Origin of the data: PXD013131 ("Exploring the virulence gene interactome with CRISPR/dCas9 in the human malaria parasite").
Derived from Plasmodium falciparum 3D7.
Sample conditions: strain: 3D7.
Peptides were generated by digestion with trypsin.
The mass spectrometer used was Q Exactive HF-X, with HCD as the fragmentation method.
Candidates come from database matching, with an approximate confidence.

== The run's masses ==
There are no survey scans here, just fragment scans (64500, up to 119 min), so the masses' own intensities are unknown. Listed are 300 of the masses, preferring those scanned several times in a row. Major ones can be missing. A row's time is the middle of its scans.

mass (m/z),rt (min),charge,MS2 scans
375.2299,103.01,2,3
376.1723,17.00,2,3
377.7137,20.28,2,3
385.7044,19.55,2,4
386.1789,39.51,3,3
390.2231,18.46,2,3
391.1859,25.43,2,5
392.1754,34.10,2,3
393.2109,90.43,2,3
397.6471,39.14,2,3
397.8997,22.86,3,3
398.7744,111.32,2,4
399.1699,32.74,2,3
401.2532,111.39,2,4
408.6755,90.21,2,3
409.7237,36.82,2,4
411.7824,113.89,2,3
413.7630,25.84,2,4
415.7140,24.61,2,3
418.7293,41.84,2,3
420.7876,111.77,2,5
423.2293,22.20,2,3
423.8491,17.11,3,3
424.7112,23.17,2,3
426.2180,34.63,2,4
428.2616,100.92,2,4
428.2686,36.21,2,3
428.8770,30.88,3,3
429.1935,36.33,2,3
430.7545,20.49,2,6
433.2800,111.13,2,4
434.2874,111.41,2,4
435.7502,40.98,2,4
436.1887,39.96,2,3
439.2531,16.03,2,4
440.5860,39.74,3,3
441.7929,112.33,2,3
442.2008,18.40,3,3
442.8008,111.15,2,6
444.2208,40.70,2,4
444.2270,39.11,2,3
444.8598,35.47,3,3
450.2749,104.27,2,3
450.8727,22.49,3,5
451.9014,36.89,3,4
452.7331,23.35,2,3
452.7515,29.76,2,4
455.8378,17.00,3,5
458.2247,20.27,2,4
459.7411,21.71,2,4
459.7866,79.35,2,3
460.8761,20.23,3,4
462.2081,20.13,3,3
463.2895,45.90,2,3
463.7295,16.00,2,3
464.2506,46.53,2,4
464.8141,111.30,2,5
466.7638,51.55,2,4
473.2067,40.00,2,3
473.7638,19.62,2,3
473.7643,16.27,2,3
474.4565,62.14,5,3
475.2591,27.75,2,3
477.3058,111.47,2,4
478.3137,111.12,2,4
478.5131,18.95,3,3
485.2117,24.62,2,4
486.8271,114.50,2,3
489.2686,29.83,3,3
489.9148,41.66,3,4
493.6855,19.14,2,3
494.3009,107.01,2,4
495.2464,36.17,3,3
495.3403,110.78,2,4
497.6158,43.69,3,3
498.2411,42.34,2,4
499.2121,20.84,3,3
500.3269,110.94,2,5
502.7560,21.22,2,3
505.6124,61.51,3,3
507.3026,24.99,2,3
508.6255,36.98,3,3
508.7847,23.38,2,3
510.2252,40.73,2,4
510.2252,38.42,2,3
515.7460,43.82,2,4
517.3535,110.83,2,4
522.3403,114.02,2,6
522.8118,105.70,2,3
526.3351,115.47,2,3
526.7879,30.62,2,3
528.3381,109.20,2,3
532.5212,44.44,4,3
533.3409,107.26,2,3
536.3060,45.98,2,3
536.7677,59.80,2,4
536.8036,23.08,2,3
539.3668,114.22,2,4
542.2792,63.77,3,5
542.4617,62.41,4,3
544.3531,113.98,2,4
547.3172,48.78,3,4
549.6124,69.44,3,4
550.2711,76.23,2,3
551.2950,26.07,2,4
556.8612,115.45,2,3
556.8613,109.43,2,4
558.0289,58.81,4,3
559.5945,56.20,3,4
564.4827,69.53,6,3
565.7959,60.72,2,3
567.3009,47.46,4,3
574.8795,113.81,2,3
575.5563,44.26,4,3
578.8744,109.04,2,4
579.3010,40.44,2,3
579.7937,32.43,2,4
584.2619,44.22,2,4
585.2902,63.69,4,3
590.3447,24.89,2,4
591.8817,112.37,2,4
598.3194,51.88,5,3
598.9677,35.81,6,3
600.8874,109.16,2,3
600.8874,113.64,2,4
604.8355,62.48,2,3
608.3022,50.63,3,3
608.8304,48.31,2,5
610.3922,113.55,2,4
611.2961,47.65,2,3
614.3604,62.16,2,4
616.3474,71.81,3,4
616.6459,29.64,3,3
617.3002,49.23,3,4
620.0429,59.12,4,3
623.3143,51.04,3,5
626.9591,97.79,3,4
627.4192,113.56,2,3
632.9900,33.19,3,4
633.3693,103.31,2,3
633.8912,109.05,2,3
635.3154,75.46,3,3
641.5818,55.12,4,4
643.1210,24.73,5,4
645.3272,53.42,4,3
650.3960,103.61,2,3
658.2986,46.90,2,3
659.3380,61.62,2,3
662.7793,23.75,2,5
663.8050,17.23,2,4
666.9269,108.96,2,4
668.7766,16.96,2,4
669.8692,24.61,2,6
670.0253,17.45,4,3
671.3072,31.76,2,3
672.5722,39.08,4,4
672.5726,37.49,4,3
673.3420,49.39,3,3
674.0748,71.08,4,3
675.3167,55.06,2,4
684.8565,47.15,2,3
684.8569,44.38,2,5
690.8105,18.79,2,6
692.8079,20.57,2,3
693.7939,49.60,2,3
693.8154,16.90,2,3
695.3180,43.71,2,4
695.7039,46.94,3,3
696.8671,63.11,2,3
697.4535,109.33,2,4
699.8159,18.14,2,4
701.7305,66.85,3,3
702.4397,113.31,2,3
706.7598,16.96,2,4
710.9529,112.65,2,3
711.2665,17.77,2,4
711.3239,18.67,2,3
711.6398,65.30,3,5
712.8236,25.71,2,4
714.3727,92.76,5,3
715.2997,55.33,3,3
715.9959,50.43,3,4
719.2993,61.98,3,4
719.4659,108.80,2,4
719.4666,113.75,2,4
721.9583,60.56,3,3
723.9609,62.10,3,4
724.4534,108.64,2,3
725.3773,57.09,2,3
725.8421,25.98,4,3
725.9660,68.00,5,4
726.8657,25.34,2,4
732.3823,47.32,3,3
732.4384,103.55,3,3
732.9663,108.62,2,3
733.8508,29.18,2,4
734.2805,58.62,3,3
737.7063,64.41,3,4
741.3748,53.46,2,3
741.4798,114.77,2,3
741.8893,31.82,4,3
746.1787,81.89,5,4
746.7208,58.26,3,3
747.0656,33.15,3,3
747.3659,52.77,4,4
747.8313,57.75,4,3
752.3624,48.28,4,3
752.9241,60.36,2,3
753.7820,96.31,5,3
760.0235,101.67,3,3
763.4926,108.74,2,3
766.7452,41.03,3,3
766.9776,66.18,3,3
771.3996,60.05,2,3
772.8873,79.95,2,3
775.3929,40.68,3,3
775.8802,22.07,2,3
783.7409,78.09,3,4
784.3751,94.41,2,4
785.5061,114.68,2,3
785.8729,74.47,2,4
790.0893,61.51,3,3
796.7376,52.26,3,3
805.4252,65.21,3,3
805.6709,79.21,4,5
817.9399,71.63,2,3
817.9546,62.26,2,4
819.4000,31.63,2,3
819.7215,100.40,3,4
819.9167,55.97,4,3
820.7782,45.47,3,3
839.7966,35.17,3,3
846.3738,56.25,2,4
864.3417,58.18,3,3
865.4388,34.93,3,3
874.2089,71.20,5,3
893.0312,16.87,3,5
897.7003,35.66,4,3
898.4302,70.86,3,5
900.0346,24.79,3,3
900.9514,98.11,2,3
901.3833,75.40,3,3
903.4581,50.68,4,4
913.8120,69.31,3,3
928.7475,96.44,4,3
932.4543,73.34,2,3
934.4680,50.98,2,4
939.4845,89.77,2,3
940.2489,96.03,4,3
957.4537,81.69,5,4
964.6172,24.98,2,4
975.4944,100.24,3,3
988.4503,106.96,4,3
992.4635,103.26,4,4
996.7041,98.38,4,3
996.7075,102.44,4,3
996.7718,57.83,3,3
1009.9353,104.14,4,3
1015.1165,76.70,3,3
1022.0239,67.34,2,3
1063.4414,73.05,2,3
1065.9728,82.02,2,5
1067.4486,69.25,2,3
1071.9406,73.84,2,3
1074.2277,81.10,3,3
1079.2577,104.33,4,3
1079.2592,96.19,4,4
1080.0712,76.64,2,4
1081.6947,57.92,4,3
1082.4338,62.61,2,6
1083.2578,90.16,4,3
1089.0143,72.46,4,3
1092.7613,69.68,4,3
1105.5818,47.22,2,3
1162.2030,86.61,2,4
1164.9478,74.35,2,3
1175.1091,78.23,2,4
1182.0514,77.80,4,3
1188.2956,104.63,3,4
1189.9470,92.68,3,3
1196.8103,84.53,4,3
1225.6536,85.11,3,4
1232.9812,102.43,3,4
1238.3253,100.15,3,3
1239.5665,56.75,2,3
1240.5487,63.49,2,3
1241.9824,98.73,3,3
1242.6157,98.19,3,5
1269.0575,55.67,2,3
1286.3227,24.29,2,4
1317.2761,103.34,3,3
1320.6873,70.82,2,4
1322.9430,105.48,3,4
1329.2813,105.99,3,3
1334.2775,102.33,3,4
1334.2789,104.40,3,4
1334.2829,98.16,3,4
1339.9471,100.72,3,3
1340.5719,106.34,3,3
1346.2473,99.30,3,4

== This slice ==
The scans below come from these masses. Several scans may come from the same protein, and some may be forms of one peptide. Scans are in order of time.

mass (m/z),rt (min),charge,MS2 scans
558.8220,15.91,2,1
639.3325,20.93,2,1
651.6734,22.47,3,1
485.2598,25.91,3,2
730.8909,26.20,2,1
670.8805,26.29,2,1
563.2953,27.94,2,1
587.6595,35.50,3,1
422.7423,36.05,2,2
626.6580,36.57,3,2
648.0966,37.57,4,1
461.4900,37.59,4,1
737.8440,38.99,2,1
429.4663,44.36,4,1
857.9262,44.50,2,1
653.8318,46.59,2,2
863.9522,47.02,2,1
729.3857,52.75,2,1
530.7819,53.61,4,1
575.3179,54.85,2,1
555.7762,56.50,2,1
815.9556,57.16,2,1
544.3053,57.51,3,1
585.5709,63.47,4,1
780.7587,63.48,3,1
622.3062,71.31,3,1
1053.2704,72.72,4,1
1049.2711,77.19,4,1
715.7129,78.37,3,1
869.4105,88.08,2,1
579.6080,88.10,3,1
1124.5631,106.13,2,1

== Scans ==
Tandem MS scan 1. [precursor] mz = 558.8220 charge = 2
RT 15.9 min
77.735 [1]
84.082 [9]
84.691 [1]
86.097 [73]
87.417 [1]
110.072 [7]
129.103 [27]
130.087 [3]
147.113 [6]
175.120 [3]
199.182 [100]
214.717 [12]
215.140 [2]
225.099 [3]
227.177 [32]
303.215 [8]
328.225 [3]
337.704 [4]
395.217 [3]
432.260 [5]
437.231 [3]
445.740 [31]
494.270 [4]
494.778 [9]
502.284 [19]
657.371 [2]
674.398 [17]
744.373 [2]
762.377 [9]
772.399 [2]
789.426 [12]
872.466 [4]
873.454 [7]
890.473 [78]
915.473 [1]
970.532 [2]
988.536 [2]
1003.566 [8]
Hits:
#1 IITDNKERK (confidence 0.99)
From: Merozoite surface protein 1 (MSP1, Q8I0U8)
Interpreted peaks: 84.082 immonium K-NH3, 86.097 immonium L/I, 129.103 y(1)-H2O, 130.087 y(1)-NH3, 147.113 y(1), 199.182 a(2), 215.140 int(IT), 227.177 b(2), 303.215 y(2), 328.225 b(3), 337.704 y(5)^2, 395.217 y(6)^2, 432.260 y(3), 437.231 y(7)-NH3^2, 445.740 y(7)^2, 502.284 y(8)^2, 657.371 y(5)-NH3, 674.398 y(5), 772.399 y(6)-NH3, 789.426 y(6), 872.466 y(7)-H2O, 873.454 y(7)-NH3, 890.473 y(7), 970.532 b(8), 1003.566 y(8)

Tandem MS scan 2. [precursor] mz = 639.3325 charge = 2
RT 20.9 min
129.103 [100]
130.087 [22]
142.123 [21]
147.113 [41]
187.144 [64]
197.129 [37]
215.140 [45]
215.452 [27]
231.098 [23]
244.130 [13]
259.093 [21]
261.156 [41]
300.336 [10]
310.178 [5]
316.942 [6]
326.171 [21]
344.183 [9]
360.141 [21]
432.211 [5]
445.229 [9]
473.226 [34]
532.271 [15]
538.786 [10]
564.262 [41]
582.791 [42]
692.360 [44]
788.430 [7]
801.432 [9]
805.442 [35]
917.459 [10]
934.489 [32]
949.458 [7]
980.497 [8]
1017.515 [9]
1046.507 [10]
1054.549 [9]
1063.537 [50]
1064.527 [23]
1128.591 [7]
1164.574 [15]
Hits:
#1 LTEEIKSSENK (confidence 0.99)
From: Merozoite surface protein 1 (MSP1, Q8I0U8)
Interpreted peaks: 129.103 y(1)-H2O, 130.087 y(1)-NH3, 147.113 y(1), 187.144 a(2), 197.129 b(2)-H2O, 215.140 b(2), 231.098 int(TE), 244.130 y(2)-NH3, 259.093 int(EE), 261.156 y(2), 326.171 b(3)-H2O, 344.183 b(3), 360.141 int(TEE), 432.211 int(KSSE), 445.229 a(4), 473.226 b(4), 532.271 y(9)^2, 564.262 y(5), 582.791 y(10)^2, 692.360 y(6), 801.432 b(7), 805.442 y(7), 917.459 y(8)-NH3, 934.489 y(8), 1017.515 b(9), 1046.507 y(9)-NH3, 1063.537 y(9), 1164.574 y(10)

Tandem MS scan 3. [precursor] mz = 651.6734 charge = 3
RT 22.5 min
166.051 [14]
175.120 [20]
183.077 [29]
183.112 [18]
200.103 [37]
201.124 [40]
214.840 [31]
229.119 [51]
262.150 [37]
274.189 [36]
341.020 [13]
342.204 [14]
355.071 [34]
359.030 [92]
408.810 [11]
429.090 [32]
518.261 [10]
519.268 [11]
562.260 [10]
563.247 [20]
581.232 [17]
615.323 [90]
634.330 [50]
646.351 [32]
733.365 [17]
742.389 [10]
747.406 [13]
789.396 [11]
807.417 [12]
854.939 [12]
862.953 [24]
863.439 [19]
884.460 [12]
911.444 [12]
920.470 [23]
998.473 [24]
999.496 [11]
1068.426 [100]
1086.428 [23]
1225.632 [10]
Hits:
#1 IDLEEKNINHTKEQNK (confidence 0.99)
From: Merozoite surface protein 1 (MSP1, Q8I0U8)
Interpreted peaks: 201.124 a(2), 229.119 b(2), 342.204 b(3), 518.261 y(4), 646.351 y(5), 733.365 y(12)-NH3^2, 747.406 y(6), 862.953 y(14)^2, 884.460 y(7), 920.470 y(15)^2, 1225.632 y(10)

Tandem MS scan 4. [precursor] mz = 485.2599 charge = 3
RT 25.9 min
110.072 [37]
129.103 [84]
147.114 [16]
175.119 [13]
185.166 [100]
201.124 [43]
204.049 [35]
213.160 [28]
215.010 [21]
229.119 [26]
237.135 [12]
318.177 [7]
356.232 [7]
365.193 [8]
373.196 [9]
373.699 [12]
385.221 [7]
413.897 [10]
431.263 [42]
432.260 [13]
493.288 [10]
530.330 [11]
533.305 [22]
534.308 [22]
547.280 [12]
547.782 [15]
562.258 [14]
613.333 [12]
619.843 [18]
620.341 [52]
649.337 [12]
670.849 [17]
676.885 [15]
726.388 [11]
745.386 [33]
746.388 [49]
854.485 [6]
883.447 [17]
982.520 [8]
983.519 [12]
Relative to scan 3, the neutral mass is about 499.24 Da lighter. Shared peaks include that scan's b(2). Moved by the same mass, divided by the ion's charge: scan 3's y(5) to 147.114 (y(1) here), y(7) to 385.221 (y(3) here), y(10) to 726.388 (y(6) here), y(14)^2 to 613.333 (y(10)^2 here), y(15)^2 to 670.849 (y(11)^2 here).
Hits:
#1 IDLEEKNINHTK (confidence 0.99)
From: Merozoite surface protein 1 (MSP1, Q8I0U8)
Interpreted peaks: 110.072 immonium H, 129.103 y(1)-H2O, 147.114 y(1), 201.124 a(2), 229.119 b(2), 356.232 int(KNI), 365.193 int(INH), 385.221 y(3), 547.782 y(9)-H2O^2, 613.333 y(10)^2, 670.849 y(11)^2, 726.388 y(6), 854.485 y(7), 983.519 y(8)

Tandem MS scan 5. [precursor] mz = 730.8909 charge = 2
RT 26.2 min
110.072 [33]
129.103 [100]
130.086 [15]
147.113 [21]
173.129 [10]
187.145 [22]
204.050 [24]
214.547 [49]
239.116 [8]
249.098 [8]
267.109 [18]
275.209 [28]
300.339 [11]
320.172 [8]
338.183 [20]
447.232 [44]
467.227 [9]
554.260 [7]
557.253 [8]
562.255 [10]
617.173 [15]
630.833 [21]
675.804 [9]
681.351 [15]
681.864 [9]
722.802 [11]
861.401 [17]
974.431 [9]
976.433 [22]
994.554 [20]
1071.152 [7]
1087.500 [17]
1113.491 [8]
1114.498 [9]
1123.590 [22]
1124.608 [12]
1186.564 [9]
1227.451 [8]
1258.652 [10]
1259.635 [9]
Hits:
#1 VTHESYQELVKK (confidence 0.99)
From: Merozoite surface protein 1 (MSP1, Q8I0U8)
Interpreted peaks: 110.072 immonium H, 129.103 y(1)-H2O, 130.086 y(1)-NH3, 147.113 y(1), 173.129 a(2), 275.209 y(2), 320.172 b(3)-H2O, 338.183 b(3), 467.227 b(4), 554.260 b(5), 630.833 y(10)^2, 681.351 y(11)^2, 974.431 b(8), 994.554 y(8), 1087.500 b(9), 1123.590 y(9), 1186.564 b(10)

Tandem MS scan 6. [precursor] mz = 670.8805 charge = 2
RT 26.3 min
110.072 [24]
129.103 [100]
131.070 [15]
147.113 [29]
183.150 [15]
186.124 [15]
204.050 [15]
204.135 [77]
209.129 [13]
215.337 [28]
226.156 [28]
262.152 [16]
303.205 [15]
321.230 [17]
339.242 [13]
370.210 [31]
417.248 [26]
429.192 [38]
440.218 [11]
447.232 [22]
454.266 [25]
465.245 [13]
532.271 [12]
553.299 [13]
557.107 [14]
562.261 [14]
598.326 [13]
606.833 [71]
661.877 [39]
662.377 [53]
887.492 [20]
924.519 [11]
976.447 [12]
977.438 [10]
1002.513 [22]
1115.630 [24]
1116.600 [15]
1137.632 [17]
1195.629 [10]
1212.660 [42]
Hits:
#1 KPLDNIKDNVGK (confidence 0.99)
From: Merozoite surface protein 1 (MSP1, Q8I0U8)
Interpreted peaks: 129.103 y(1)-H2O, 147.113 y(1), 186.124 y(2)-H2O, 204.135 y(2), 209.129 b(2)-NH3, 226.156 b(2), 303.205 y(3), 321.230 b(3)-H2O, 339.242 b(3), 417.248 y(4), 440.218 int(PLDN), 454.266 b(4), 532.271 y(5), 553.299 int(PLDNI), 598.326 y(11)-NH3^2, 606.833 y(11)^2, 661.877 precursor-H2O^2, 662.377 precursor-NH3^2, 887.492 y(8), 924.519 b(8), 1002.513 y(9), 1137.632 b(10), 1195.629 y(11)-NH3, 1212.660 y(11)

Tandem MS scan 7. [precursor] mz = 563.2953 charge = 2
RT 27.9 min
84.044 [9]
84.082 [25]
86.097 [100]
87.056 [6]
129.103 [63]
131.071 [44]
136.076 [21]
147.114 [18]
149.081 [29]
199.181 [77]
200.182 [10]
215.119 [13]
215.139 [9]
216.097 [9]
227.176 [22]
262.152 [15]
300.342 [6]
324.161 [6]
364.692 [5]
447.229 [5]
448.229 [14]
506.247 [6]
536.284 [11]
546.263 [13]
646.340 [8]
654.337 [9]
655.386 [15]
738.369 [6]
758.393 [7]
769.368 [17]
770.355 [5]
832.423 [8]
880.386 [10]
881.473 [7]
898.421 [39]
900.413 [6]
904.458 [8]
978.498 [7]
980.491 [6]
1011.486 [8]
Hits:
#1 LLEDYEKSK picked at isotope +1 (confidence 0.98)
From: Merozoite surface protein 1 (MSP1, Q8I0U8)
Interpreted peaks: 84.044 immonium E-H2O, 84.082 immonium K-NH3, 86.097 immonium L/I, 129.103 y(1)-H2O, 136.076 immonium Y, 147.114 y(1), 199.181 a(2), 227.176 b(2), 506.247 y(8)^2, 654.337 y(5), 769.368 y(6), 880.386 y(7)-H2O, 898.421 y(7), 1011.486 y(8)

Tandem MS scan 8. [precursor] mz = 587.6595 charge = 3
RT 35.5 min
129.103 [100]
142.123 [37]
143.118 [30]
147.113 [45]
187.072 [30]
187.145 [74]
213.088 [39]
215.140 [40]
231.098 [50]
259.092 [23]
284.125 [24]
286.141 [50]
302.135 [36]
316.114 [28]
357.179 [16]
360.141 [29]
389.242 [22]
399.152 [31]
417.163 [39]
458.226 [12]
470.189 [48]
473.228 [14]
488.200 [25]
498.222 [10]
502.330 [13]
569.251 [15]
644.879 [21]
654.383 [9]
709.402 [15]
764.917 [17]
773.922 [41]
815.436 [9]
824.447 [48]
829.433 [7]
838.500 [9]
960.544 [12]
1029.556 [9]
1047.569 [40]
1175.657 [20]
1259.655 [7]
Compared with scan 2, this peptide measures about 483.31 Da heavier. Shared peaks include that scan's b(2), b(4) and y(1). Moved by the same mass, divided by the ion's charge: scan 2's y(5) to 1047.569 (y(9) here), y(6) to 1175.657 (y(10) here), y(9)^2 to 773.922 (y(13)^2 here), y(10)^2 to 824.447 (y(14)^2 here).
Hits:
#1 LTEEIKSSENKILEK (confidence 0.99)
From: Merozoite surface protein 1 (MSP1, Q8I0U8)
Interpreted peaks: 129.103 y(1)-H2O, 147.113 y(1), 187.145 a(2), 215.140 b(2), 360.141 int(TEE), 389.242 y(3), 473.228 b(4), 502.330 y(4), 644.879 y(11)^2, 709.402 y(12)^2, 764.917 y(13)-H2O^2, 773.922 y(13)^2, 815.436 y(14)-H2O^2, 824.447 y(14)^2, 960.544 y(8), 1029.556 y(9)-H2O, 1047.569 y(9), 1175.657 y(10), 1259.655 b(11)

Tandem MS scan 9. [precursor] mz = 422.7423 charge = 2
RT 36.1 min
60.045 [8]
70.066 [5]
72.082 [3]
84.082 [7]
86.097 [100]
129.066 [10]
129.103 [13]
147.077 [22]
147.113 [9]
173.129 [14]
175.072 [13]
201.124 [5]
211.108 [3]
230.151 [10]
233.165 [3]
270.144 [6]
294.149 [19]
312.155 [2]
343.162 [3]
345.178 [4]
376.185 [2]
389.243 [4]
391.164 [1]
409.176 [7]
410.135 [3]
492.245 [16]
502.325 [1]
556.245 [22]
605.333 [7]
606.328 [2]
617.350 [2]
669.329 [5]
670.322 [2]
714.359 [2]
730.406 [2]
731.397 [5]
Hits:
#1 LNDILEK (confidence 0.85)
#2 something unlisted (confidence 0.15)
Interpreted peaks: 84.082 immonium K-NH3, 86.097 immonium L/I, 129.103 y(1)-H2O, 147.113 y(1), 211.108 b(2)-NH3, 343.162 b(3), 389.243 y(3), 502.325 y(4), 617.350 y(5), 714.359 y(6)-NH3, 731.397 y(6)

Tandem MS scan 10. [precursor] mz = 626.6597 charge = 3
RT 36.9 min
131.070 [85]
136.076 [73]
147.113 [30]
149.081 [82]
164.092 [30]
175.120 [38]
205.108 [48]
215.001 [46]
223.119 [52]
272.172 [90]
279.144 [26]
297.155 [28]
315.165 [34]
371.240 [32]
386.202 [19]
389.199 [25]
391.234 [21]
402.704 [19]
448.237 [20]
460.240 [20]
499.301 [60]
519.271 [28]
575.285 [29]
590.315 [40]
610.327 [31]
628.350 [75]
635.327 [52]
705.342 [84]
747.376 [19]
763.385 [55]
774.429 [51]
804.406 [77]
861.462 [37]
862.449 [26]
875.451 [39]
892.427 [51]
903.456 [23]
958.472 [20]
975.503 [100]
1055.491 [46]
Hits:
#1 KYVNQNGVNSFQQVPR (confidence 0.99)
From: CUGBP Elav-like family member 1 (PF3D7_1359400, Q8IDB7)
Interpreted peaks: 136.076 immonium Y, 175.120 y(1), 272.172 y(2), 371.240 y(3), 391.234 b(3), 402.704 b(7)^2, 499.301 y(4), 610.327 y(5)-NH3, 747.376 b(6), 774.429 y(6), 804.406 b(7), 861.462 y(7), 875.451 y(15)^2, 903.456 b(8), 958.472 y(8)-NH3, 975.503 y(8)

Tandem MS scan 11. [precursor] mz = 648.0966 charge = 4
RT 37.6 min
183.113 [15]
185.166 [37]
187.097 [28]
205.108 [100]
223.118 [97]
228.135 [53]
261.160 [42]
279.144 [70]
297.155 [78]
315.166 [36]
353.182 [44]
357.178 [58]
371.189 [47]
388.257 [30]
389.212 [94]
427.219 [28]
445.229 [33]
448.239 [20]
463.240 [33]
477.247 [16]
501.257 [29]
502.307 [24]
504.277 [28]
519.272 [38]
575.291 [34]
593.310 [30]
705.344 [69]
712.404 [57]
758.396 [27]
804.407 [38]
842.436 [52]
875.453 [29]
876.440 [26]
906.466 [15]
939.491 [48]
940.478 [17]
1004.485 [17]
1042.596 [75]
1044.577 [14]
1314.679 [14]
Hits:
#1 INEIKNPPPANSGNTPNTLLDKNK (confidence 0.90)
From: Merozoite surface protein 1 (MSP1, Q8I0U8)
Interpreted peaks: 228.135 b(2), 261.160 y(2), 357.178 b(3), 477.247 int(PPPAN), 504.277 y(4), 712.404 b(6), 758.396 y(14)^2, 842.436 y(16)^2, 939.491 y(18)^2, 1042.596 y(9)

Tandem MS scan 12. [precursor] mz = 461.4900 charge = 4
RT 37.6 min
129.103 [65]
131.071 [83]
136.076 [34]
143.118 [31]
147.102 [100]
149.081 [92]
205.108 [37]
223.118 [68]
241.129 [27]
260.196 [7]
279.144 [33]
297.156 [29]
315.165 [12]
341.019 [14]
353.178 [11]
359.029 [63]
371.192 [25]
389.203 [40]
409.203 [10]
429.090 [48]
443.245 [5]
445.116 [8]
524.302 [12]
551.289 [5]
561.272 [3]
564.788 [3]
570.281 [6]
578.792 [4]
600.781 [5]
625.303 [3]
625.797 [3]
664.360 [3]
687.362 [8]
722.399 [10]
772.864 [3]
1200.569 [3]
Hits:
#1 KGISEKDFNHYYTLK (confidence 0.90)
From: Merozoite surface protein 1 (MSP1, Q8I0U8)
Interpreted peaks: 136.076 immonium Y, 260.196 y(2), 371.192 b(7)-NH3^2, 524.302 y(4), 578.792 b(10)^2, 600.781 y(9)^2, 687.362 y(5), 772.864 y(12)^2, 1200.569 y(9)

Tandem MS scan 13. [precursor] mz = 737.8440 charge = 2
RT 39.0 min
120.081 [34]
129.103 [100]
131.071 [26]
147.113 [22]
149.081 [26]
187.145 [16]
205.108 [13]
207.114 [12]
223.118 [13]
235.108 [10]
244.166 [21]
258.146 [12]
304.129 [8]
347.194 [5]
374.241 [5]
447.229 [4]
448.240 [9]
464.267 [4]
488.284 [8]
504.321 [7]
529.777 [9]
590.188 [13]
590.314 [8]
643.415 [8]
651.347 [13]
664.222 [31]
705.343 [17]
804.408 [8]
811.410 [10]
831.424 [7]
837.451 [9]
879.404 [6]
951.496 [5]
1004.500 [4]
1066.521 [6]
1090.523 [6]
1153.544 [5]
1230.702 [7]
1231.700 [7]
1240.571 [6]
Hits:
#1 FSSSN(deam)NSVYNVQK (confidence 0.95)
#2 FSSSNN(deam)SVYNVQK (confidence 0.05)
The doubt is over which residue is modified.
From: Merozoite surface protein 1 (MSP1, Q8I0U8)
Interpreted peaks for the leading candidate: 120.081 immonium F, 129.103 y(1)-H2O, 147.113 y(1), 207.114 a(2), 235.108 b(2), 258.146 y(2)-NH3, 304.129 b(3)-H2O, 374.241 y(3), 488.284 y(4), 651.347 y(5), 837.451 y(7), 951.496 y(8), 1066.521 y(9), 1153.544 y(10), 1240.571 y(11)

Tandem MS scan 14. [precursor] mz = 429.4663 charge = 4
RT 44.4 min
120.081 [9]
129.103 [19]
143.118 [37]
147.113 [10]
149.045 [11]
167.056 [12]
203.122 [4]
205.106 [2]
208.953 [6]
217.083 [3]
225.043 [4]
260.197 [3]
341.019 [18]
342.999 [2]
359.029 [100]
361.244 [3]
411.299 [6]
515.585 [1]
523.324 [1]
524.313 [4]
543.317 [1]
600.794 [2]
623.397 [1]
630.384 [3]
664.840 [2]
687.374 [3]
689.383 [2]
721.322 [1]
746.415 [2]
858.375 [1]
Against scan 12, this peptide measures about 128.09 Da lighter. The peaks in common include scan 12's y(2), y(4), y(5) and y(9)^2.
Hits:
#1 GISEKDFNHYYTLK (confidence 0.99)
From: Merozoite surface protein 1 (MSP1, Q8I0U8)
Interpreted peaks: 120.081 immonium F, 129.103 y(1)-H2O, 143.118 a(2), 147.113 y(1), 260.197 y(2), 361.244 y(3), 515.585 y(12)^3, 524.313 y(4), 600.794 y(9)^2, 664.840 y(10)^2, 687.374 y(5)

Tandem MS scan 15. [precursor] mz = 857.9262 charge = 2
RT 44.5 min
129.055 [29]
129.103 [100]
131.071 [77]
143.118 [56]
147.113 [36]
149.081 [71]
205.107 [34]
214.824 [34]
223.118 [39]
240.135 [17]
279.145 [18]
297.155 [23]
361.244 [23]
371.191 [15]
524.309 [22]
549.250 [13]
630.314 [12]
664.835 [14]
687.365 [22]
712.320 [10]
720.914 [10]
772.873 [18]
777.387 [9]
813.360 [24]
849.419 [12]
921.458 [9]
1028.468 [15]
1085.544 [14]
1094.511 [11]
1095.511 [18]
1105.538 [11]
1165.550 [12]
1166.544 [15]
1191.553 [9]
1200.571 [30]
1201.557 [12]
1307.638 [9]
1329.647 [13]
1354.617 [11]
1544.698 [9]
Same neutral mass as scan 14, at another charge and at about the same time. The peaks in common include that scan's y(1), y(3), y(4), y(5) and y(10)^2.
Hits:
#1 GISEKDFNHYYTLK (confidence 0.99)
From: Merozoite surface protein 1 (MSP1, Q8I0U8)
Interpreted peaks: 129.103 y(1)-H2O, 143.118 a(2), 147.113 y(1), 240.135 b(3)-H2O, 361.244 y(3), 524.309 y(4), 630.314 b(6), 664.835 y(10)^2, 687.365 y(5), 772.873 y(12)^2, 777.387 b(7), 849.419 precursor-NH3^2, 921.458 y(7)-NH3, 1028.468 b(9), 1085.544 y(8), 1191.553 b(10), 1200.571 y(9), 1354.617 b(11)

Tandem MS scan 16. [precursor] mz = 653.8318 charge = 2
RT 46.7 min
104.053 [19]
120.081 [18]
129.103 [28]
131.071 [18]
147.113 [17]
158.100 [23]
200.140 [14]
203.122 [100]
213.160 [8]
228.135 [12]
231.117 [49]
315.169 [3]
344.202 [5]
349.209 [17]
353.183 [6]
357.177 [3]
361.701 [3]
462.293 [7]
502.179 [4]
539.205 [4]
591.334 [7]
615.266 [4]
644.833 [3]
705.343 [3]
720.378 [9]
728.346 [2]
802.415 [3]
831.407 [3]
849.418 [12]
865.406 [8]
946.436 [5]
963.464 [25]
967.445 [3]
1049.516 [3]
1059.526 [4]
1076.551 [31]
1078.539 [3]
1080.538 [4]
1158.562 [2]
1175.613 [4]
Hits:
#1 MVLNEEEITTK (confidence 0.99)
From: Merozoite surface protein 1 (MSP1, Q8I0U8)
Interpreted peaks: 104.053 immonium M, 129.103 y(1)-H2O, 147.113 y(1), 200.140 int(LN-CO), 203.122 a(2), 213.160 int(VL), 228.135 int(LN), 231.117 b(2), 344.202 b(3), 349.209 y(3), 357.177 int(LNE), 462.293 y(4), 502.179 int(NEEE), 591.334 y(5), 644.833 precursor-H2O^2, 720.378 y(6), 831.407 y(7)-H2O, 849.418 y(7), 946.436 y(8)-NH3, 963.464 y(8), 1059.526 y(9)-NH3, 1076.551 y(9), 1175.613 y(10)

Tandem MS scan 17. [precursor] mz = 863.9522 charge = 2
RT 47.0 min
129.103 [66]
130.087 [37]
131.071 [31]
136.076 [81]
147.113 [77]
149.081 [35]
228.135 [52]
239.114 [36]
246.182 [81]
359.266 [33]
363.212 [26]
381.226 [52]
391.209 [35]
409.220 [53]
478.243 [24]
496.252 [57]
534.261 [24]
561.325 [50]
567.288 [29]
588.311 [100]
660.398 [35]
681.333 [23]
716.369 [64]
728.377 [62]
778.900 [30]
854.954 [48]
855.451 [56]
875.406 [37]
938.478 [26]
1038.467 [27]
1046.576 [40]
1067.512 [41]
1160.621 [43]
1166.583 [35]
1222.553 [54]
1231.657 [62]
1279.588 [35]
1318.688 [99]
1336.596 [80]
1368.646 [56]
Hits:
#1 GLTHSANGSLEVSDIVK (confidence 0.99)
From: Merozoite surface protein 1 (MSP1, Q8I0U8)
Interpreted peaks: 129.103 y(1)-H2O, 130.087 y(1)-NH3, 147.113 y(1), 239.114 int(TH), 246.182 y(2), 359.266 y(3), 381.226 a(4), 391.209 b(4)-H2O, 409.220 b(4), 478.243 b(5)-H2O, 496.252 b(5), 534.261 b(11)^2, 561.325 y(5), 567.288 b(6), 660.398 y(6), 681.333 b(7), 728.377 y(14)^2, 778.900 y(15)^2, 854.954 precursor-H2O^2, 855.451 precursor-H2O^2 iso1, 938.478 b(10), 1046.576 y(10), 1067.512 b(11), 1160.621 y(11), 1166.583 b(12), 1231.657 y(12), 1318.688 y(13), 1368.646 b(14)

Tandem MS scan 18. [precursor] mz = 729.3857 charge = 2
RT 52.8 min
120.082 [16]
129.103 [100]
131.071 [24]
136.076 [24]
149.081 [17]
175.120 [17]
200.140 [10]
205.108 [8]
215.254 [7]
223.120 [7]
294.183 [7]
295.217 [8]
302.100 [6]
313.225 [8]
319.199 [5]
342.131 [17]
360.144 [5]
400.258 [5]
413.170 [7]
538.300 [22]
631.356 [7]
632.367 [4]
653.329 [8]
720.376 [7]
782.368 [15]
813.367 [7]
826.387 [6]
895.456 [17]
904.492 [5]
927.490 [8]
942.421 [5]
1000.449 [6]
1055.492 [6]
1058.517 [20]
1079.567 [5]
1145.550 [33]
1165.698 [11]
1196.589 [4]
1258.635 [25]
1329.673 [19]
Hits:
#1 KALSYLEDYSLR (confidence 0.99)
From: Merozoite surface protein 1 (MSP1, Q8I0U8)
Interpreted peaks: 136.076 immonium Y, 175.120 y(1), 200.140 b(2), 295.217 b(3)-H2O, 313.225 b(3), 400.258 b(4), 538.300 y(4), 653.329 y(5), 720.376 precursor-H2O^2, 782.368 y(6), 895.456 y(7), 1058.517 y(8), 1145.550 y(9), 1258.635 y(10), 1329.673 y(11)

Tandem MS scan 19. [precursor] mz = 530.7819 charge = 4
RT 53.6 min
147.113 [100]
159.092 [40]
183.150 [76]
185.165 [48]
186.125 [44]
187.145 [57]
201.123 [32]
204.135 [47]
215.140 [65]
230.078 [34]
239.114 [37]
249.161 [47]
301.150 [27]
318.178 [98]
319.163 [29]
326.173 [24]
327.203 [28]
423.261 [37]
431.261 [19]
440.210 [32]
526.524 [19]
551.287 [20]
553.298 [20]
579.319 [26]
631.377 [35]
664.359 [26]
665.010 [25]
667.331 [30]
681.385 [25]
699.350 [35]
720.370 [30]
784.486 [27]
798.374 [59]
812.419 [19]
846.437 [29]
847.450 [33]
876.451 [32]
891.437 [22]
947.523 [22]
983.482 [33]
Hits:
#1 KPLDNIKDNVGKMEDYIK (confidence 0.90)
From: Merozoite surface protein 1 (MSP1, Q8I0U8)
Interpreted peaks: 147.113 y(1), 326.173 int(PLD), 423.261 y(3), 526.524 precursor-NH3^4, 551.287 b(5)-NH3, 553.298 int(PLDNI), 664.359 b(6)-NH3, 667.331 y(5), 681.385 b(6), 720.370 y(12)^2, 798.374 y(6), 891.437 y(15)^2, 983.482 y(8)

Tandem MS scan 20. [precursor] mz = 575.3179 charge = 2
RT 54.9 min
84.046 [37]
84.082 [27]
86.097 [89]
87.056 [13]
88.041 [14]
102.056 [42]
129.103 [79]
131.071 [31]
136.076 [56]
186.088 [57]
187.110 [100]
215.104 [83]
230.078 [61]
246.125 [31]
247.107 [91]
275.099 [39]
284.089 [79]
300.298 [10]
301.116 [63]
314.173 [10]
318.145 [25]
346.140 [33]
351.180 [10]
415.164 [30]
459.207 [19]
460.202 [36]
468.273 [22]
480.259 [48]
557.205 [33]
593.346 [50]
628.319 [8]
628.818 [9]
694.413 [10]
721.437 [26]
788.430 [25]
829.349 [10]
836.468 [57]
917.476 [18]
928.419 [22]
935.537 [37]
Hits:
#1 DVVDKIFSAR (confidence 0.99)
From: Merozoite surface protein 1 (MSP1, Q8I0U8)
Interpreted peaks: 84.082 immonium K-NH3, 86.097 immonium L/I, 88.041 a(1), 187.110 a(2), 215.104 b(2), 314.173 b(3), 468.273 y(8)^2, 480.259 y(4), 593.346 y(5), 721.437 y(6), 836.468 y(7), 935.537 y(8)

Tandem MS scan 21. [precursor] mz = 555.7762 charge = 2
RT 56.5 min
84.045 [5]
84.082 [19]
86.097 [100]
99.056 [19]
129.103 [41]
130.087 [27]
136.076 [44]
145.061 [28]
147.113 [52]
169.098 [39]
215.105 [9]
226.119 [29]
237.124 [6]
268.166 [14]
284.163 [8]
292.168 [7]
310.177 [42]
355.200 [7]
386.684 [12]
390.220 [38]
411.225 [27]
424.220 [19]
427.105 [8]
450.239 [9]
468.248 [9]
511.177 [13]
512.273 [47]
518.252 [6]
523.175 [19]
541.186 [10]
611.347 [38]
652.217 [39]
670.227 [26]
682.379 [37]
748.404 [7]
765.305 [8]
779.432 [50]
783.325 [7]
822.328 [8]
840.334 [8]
Hits: none found

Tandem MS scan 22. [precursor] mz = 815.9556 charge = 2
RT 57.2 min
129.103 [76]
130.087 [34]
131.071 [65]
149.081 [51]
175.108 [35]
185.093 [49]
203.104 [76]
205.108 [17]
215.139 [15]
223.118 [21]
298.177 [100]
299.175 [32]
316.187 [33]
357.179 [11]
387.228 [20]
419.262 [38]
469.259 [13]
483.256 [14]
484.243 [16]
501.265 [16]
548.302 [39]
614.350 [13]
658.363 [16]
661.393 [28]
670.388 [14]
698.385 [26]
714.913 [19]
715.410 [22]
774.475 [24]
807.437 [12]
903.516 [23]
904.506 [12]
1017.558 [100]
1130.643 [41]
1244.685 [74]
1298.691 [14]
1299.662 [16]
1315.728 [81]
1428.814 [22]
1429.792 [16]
Hits:
#1 TTIANINELIEGSKK (confidence 0.99)
From: Merozoite surface protein 1 (MSP1, Q8I0U8)
Interpreted peaks: 129.103 y(1)-H2O, 130.087 y(1)-NH3, 175.108 a(2), 185.093 b(2)-H2O, 203.104 b(2), 215.139 int(TI), 298.177 b(3)-H2O, 316.187 b(3), 357.179 int(INE), 387.228 b(4), 419.262 y(4), 483.256 b(5)-H2O, 484.243 b(5)-NH3, 501.265 b(5), 548.302 y(5), 614.350 b(6), 658.363 y(12)^2, 661.393 y(6), 714.913 y(13)^2, 715.410 y(13)^2 iso1, 774.475 y(7), 807.437 precursor-NH3^2, 903.516 y(8), 1017.558 y(9), 1130.643 y(10), 1244.685 y(11), 1298.691 y(12)-NH3, 1315.728 y(12), 1428.814 y(13)

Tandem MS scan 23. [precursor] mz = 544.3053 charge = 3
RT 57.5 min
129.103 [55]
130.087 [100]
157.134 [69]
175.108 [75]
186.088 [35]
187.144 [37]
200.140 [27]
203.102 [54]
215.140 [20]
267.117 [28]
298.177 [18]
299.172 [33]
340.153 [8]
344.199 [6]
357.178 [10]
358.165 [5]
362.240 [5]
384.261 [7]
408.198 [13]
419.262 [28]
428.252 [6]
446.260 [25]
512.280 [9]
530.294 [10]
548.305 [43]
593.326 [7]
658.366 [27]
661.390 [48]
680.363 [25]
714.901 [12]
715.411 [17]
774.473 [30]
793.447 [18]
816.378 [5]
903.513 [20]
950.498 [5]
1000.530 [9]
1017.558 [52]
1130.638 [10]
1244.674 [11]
Same neutral mass as scan 22, in a different charge state and at about the same time. Recurring here: that scan's y(6), y(7), y(8), y(9), y(10), y(11), y(12)^2 and y(13)^2.
Hits:
#1 TTIANINELIEGSKK (confidence 0.99)
From: Merozoite surface protein 1 (MSP1, Q8I0U8)
Interpreted peaks: 129.103 y(1)-H2O, 130.087 y(1)-NH3, 175.108 a(2), 186.088 int(AN), 187.144 int(TI-CO), 203.102 b(2), 215.140 int(TI), 298.177 b(3)-H2O, 299.172 int(IAN), 357.178 int(INE), 362.240 y(3), 419.262 y(4), 530.294 y(5)-H2O, 548.305 y(5), 658.366 y(12)^2, 661.390 y(6), 714.901 y(13)^2, 774.473 y(7), 903.513 y(8), 1000.530 y(9)-NH3, 1017.558 y(9), 1130.638 y(10), 1244.674 y(11)
Probable second peptide in the scan: M(ox)FLSFPTTK (2+), giving 408.198 b(3), 446.260 y(4), 593.326 y(5), 680.363 y(6), 793.447 y(7)

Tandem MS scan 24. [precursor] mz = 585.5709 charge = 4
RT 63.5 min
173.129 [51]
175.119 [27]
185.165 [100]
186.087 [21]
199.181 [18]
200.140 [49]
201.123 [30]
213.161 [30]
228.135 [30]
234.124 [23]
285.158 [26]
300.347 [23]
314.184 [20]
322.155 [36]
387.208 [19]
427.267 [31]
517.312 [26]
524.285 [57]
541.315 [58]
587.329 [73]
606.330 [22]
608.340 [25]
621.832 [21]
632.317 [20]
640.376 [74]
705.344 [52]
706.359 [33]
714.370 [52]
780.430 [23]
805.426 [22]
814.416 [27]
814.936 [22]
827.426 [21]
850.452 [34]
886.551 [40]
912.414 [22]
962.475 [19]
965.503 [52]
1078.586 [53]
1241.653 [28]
Hits:
#1 KANINVASIWYLDNKNTFVK picked at isotope +1 (confidence 0.98)
From: Voltage-dependent anion-selective channel protein, putative (PF3D7_1432100, Q8ILE3)
Interpreted peaks: 173.129 int(SI-CO), 186.087 int(AN), 200.140 b(2), 201.123 int(SI), 228.135 int(NI), 285.158 int(NVA), 314.184 b(3), 427.267 b(4), 524.285 b(5)-NH3, 541.315 b(5), 608.340 y(5), 621.832 b(11)-H2O^2, 640.376 b(6), 714.370 y(11)^2, 780.430 b(8)-H2O, 805.426 y(13)-H2O^2, 814.416 y(13)^2, 965.503 y(8), 1078.586 y(9), 1241.653 y(10)

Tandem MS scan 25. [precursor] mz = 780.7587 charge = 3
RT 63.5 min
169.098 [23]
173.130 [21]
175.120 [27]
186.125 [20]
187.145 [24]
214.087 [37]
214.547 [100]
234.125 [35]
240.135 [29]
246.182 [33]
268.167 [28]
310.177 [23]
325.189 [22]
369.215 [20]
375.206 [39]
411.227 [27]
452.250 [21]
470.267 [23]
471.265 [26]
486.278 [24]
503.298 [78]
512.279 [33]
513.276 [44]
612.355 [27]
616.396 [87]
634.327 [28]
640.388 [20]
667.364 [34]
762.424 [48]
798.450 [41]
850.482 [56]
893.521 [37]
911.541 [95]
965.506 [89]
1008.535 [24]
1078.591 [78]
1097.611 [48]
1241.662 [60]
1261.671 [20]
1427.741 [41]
Hits:
#1 KANINVASIWYLDNKNTFVK picked at isotope +2 (confidence 0.90)
From: Voltage-dependent anion-selective channel protein, putative (PF3D7_1432100, Q8ILE3)
Interpreted peaks: 246.182 y(2), 640.388 b(6), 798.450 b(8), 850.482 y(7), 893.521 b(9)-H2O, 911.541 b(9), 965.506 y(8), 1078.591 y(9), 1097.611 b(10), 1241.662 y(10), 1427.741 y(11)

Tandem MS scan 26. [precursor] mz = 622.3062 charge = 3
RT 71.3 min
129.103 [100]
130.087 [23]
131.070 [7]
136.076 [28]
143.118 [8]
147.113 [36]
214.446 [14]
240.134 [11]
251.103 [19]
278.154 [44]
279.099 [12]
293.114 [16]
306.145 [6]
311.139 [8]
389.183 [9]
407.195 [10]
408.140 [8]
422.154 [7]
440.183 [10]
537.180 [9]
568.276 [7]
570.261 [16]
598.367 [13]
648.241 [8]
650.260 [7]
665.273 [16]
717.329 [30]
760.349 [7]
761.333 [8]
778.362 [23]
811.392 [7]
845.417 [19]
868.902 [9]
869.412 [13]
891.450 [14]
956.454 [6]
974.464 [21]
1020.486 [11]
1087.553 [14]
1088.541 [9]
Hits:
#1 KDYEELLEKFYEMK (confidence 0.99)
From: Merozoite surface protein 1 (MSP1, Q8I0U8)
Interpreted peaks: 129.103 y(1)-H2O, 130.087 y(1)-NH3, 136.076 immonium Y, 147.113 y(1), 251.103 int(DY-CO), 278.154 y(2), 279.099 int(DY), 293.114 int(YE), 311.139 int(FY), 389.183 b(3)-H2O, 407.195 b(3), 408.140 int(DYE), 422.154 int(YEE), 440.183 int(FYE), 537.180 int(DYEE), 568.276 int(EKFY), 570.261 y(4), 648.241 b(5)-NH3, 665.273 b(5), 717.329 y(5), 760.349 b(6)-H2O, 761.333 b(6)-NH3, 778.362 b(6), 811.392 y(12)^2, 845.417 y(6), 868.902 y(13)^2, 891.450 b(7), 956.454 y(7)-H2O, 974.464 y(7), 1020.486 b(8), 1087.553 y(8)

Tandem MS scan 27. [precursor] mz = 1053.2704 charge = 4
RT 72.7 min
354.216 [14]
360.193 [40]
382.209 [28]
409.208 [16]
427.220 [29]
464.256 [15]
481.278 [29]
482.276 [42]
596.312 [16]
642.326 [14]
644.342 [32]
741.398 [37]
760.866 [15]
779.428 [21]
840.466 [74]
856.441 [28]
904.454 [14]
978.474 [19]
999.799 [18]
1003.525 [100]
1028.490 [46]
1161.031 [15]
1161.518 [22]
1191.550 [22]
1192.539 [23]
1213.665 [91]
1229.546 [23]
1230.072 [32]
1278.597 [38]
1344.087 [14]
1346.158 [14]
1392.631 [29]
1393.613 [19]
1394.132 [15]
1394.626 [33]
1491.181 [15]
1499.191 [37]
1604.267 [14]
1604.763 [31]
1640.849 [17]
Hits:
#1 VPYPNGIVYPLPLTDIHNSLAADNDKNSYGDLM(ox)NPHTK (confidence 0.90)
From: Merozoite surface protein 1 (MSP1, Q8I0U8)
Interpreted peaks: 360.193 b(3), 382.209 int(PNGI), 427.220 int(PLTD), 464.256 y(4)-H2O, 481.278 int(PNGIV), 482.276 y(4), 596.312 y(5), 642.326 int(PYPNGI), 644.342 int(PNGIVY), 741.398 b(7), 760.866 y(13)^2, 840.466 b(8), 856.441 y(7), 999.799 y(27)^3, 1003.525 b(9), 1028.490 y(9), 1161.031 y(21)^2, 1191.550 y(10), 1213.665 b(11), 1229.546 y(22)^2, 1278.597 y(11), 1392.631 y(12), 1394.132 y(25)^2, 1394.626 y(25)^2 iso1, 1499.191 y(27)^2, 1604.267 y(29)^2, 1604.763 y(29)^2 iso1

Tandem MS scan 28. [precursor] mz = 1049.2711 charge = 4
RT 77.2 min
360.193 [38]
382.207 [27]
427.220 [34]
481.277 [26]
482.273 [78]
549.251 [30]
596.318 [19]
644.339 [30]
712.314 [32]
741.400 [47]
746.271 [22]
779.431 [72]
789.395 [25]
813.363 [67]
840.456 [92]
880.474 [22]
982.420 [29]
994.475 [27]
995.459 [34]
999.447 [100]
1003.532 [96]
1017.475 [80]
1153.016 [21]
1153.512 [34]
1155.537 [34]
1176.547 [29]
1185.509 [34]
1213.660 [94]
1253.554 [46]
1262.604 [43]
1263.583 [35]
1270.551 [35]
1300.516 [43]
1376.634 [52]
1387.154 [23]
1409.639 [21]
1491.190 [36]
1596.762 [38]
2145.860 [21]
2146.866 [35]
Relative to scan 27, this peptide measures about 16.00 Da lighter. Recurring here: that scan's b(3), b(7), b(8), b(9), b(11), y(4) and y(5). Shifted by that mass, divided by the ion's charge: scan 27's y(11) to 1262.604, y(12) to 1376.634, y(21)^2 to 1153.016, y(27)^2 to 1491.190, y(27)^3 to 994.475.
Hits:
#1 VPYPNGIVYPLPLTDIHNSLAADNDKNSYGDLMNPHTK (confidence 0.90)
From: Merozoite surface protein 1 (MSP1, Q8I0U8)
Interpreted peaks: 360.193 b(3), 382.207 int(PNGI), 427.220 int(PLTD), 481.277 int(PNGIV), 482.273 y(4), 596.318 y(5), 644.339 int(PNGIVY), 741.400 b(7), 840.456 b(8), 994.475 y(27)^3, 995.459 y(9)-NH3, 1003.532 b(9), 1153.016 y(21)^2, 1153.512 y(21)^2 iso1, 1213.660 b(11), 1262.604 y(11), 1376.634 y(12), 1491.190 y(27)^2

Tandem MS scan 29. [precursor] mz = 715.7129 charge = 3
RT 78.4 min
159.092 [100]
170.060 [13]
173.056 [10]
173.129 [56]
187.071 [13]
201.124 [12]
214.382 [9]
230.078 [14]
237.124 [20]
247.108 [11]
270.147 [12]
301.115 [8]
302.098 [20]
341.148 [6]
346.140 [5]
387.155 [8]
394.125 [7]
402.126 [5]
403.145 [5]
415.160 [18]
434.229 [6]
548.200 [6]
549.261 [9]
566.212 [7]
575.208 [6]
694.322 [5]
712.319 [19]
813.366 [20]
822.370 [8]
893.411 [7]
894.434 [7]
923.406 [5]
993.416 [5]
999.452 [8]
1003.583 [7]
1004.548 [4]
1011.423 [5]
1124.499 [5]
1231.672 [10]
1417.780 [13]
Hits:
#1 SINDNAISVEVIQNIMEKK (confidence 0.60)
#2 something unlisted (confidence 0.40)
From: Voltage-dependent anion-selective channel protein, putative (PF3D7_1432100, Q8ILE3), if the peptide is right
Interpreted peaks: 173.129 a(2), 201.124 b(2), 1231.672 y(10), 1417.780 y(12)

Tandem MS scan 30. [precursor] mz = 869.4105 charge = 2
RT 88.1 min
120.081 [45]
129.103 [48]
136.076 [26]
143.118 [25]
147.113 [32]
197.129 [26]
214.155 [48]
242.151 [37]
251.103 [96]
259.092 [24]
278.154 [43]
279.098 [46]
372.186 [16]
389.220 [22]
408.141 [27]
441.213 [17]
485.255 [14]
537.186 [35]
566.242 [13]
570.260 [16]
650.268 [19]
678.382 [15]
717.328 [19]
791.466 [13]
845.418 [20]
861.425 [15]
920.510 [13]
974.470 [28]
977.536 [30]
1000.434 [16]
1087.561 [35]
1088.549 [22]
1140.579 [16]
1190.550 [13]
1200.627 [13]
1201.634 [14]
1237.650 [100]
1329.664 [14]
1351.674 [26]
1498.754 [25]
Hits:
#1 DYEELLEKFYEMK picked at isotope +1 (confidence 0.99)
From: Merozoite surface protein 1 (MSP1, Q8I0U8)
Interpreted peaks: 120.081 immonium F, 129.103 y(1)-H2O, 136.076 immonium Y, 147.113 y(1), 251.103 a(2), 259.092 int(EE), 278.154 y(2), 279.098 b(2), 408.141 b(3), 537.186 b(4), 570.260 y(4), 650.268 b(5), 717.328 y(5), 845.418 y(6), 974.470 y(7), 1087.561 y(8), 1200.627 y(9), 1201.634 y(9) iso1, 1329.664 y(10)

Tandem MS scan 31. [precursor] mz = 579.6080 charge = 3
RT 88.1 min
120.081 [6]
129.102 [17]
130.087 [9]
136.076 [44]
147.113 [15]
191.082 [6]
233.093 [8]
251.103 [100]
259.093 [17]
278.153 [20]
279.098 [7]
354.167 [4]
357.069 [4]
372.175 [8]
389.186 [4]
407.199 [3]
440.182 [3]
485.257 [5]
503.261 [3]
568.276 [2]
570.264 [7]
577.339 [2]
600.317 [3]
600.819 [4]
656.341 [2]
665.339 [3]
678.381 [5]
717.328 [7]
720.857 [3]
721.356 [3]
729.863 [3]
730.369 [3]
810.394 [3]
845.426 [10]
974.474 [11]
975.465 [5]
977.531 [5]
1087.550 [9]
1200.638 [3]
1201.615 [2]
Against scan 26, this peptide measures about 128.09 Da lighter. Shared peaks include that scan's y(1), y(2), y(4), y(5), y(6), y(7) and y(8). Shifted by that mass: scan 26's b(3) to 279.098 (b(2) here).
Hits:
#1 DYEELLEKFYEMK (confidence 0.99)
From: Merozoite surface protein 1 (MSP1, Q8I0U8)
Interpreted peaks: 120.081 immonium F, 129.102 y(1)-H2O, 130.087 y(1)-NH3, 136.076 immonium Y, 147.113 y(1), 251.103 a(2), 259.093 int(EE), 278.153 y(2), 279.098 b(2), 354.167 int(EEL-H2O), 372.175 int(EEL), 389.186 y(3)-H2O, 407.199 y(3), 440.182 int(FYE), 485.257 int(EELL), 568.276 int(EKFY), 570.264 y(4), 600.819 y(9)^2, 656.341 y(10)-H2O^2, 665.339 y(10)^2, 717.328 y(5), 720.857 y(11)-H2O^2, 721.356 y(11)-NH3^2, 729.863 y(11)^2, 730.369 y(11)^2 iso1, 845.426 y(6), 974.474 y(7), 1087.550 y(8), 1200.638 y(9)

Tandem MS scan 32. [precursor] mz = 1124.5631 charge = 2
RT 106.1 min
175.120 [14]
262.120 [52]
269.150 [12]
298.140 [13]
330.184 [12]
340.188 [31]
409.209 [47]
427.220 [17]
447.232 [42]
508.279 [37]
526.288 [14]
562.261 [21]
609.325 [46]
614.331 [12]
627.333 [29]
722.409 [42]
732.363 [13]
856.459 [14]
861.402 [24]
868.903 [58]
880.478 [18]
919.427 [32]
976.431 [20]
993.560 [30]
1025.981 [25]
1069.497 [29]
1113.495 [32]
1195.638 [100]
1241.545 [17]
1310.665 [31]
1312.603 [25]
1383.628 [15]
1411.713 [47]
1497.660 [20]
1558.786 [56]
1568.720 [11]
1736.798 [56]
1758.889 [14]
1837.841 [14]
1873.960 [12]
Hits:
#1 FNIDSLFTDPLELEYYLR (confidence 0.99)
From: Merozoite surface protein 1 (MSP1, Q8I0U8)
Interpreted peaks: 175.120 y(1), 262.120 b(2), 340.188 int(PLE), 427.220 int(TDPL), 614.331 y(4), 856.459 y(6), 1195.638 y(9), 1310.665 y(10), 1411.713 y(11), 1558.786 y(12), 1758.889 y(14)

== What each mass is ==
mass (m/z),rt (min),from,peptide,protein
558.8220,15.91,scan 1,IITDNKERK,MSP1
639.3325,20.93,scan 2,LTEEIKSSENK,MSP1
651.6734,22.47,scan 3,IDLEEKNINHTKEQNK,MSP1
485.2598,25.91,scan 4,IDLEEKNINHTK,MSP1
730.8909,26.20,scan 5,VTHESYQELVKK,MSP1
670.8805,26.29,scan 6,KPLDNIKDNVGK,MSP1
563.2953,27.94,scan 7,LLEDYEKSK picked at isotope +1,MSP1
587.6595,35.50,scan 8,LTEEIKSSENKILEK,MSP1
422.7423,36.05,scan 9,LNDILEK,-
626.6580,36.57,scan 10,KYVNQNGVNSFQQVPR,CUGBP Elav-like family member 1 (Q8IDB7)
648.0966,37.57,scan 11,INEIKNPPPANSGNTPNTLLDKNK,MSP1
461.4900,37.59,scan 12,KGISEKDFNHYYTLK,MSP1
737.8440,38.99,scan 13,FSSSN(deam)NSVYNVQK (site uncertain),MSP1
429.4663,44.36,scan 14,GISEKDFNHYYTLK,MSP1
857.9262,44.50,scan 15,GISEKDFNHYYTLK,MSP1
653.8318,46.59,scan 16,MVLNEEEITTK,MSP1
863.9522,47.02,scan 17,GLTHSANGSLEVSDIVK,MSP1
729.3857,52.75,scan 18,KALSYLEDYSLR,MSP1
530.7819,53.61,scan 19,KPLDNIKDNVGKMEDYIK,MSP1
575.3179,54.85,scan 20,DVVDKIFSAR,MSP1
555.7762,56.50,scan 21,no label,-
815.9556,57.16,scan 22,TTIANINELIEGSKK,MSP1
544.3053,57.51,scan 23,TTIANINELIEGSKK,MSP1
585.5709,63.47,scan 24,KANINVASIWYLDNKNTFVK picked at isotope +1,"Voltage-dependent anion-selective channel protein, putative (Q8ILE3)"
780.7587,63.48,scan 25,KANINVASIWYLDNKNTFVK picked at isotope +2,"Voltage-dependent anion-selective channel protein, putative (Q8ILE3)"
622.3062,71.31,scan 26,KDYEELLEKFYEMK,MSP1
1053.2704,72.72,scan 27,VPYPNGIVYPLPLTDIHNSLAADNDKNSYGDLM(ox)NPHTK,MSP1
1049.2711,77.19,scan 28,VPYPNGIVYPLPLTDIHNSLAADNDKNSYGDLMNPHTK,MSP1
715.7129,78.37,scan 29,SINDNAISVEVIQNIMEKK (uncertain),"Voltage-dependent anion-selective channel protein, putative (Q8ILE3), if the peptide is right"
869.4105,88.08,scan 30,DYEELLEKFYEMK picked at isotope +1,MSP1
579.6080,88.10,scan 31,DYEELLEKFYEMK,MSP1
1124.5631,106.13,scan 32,FNIDSLFTDPLELEYYLR,MSP1

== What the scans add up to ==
- Scans 1, 2, 3, 4, 5, 6, 7, 8, 11, 12, 13, 14, 15, 16, 17, 18, 19, 20, 22, 23, 26, 27, 28, 30, 31 and 32: 22 peptides of Merozoite surface protein 1 (MSP1, Q8I0U8). These scans cover residues 20-31, 51-61, 241-258, 262-276, 337-360, 378-395, 419-456, 463-471, 481-496, 498-520, 528-537, 551-563, 566-592, 602-616 and 620-636 of its 1720 residues.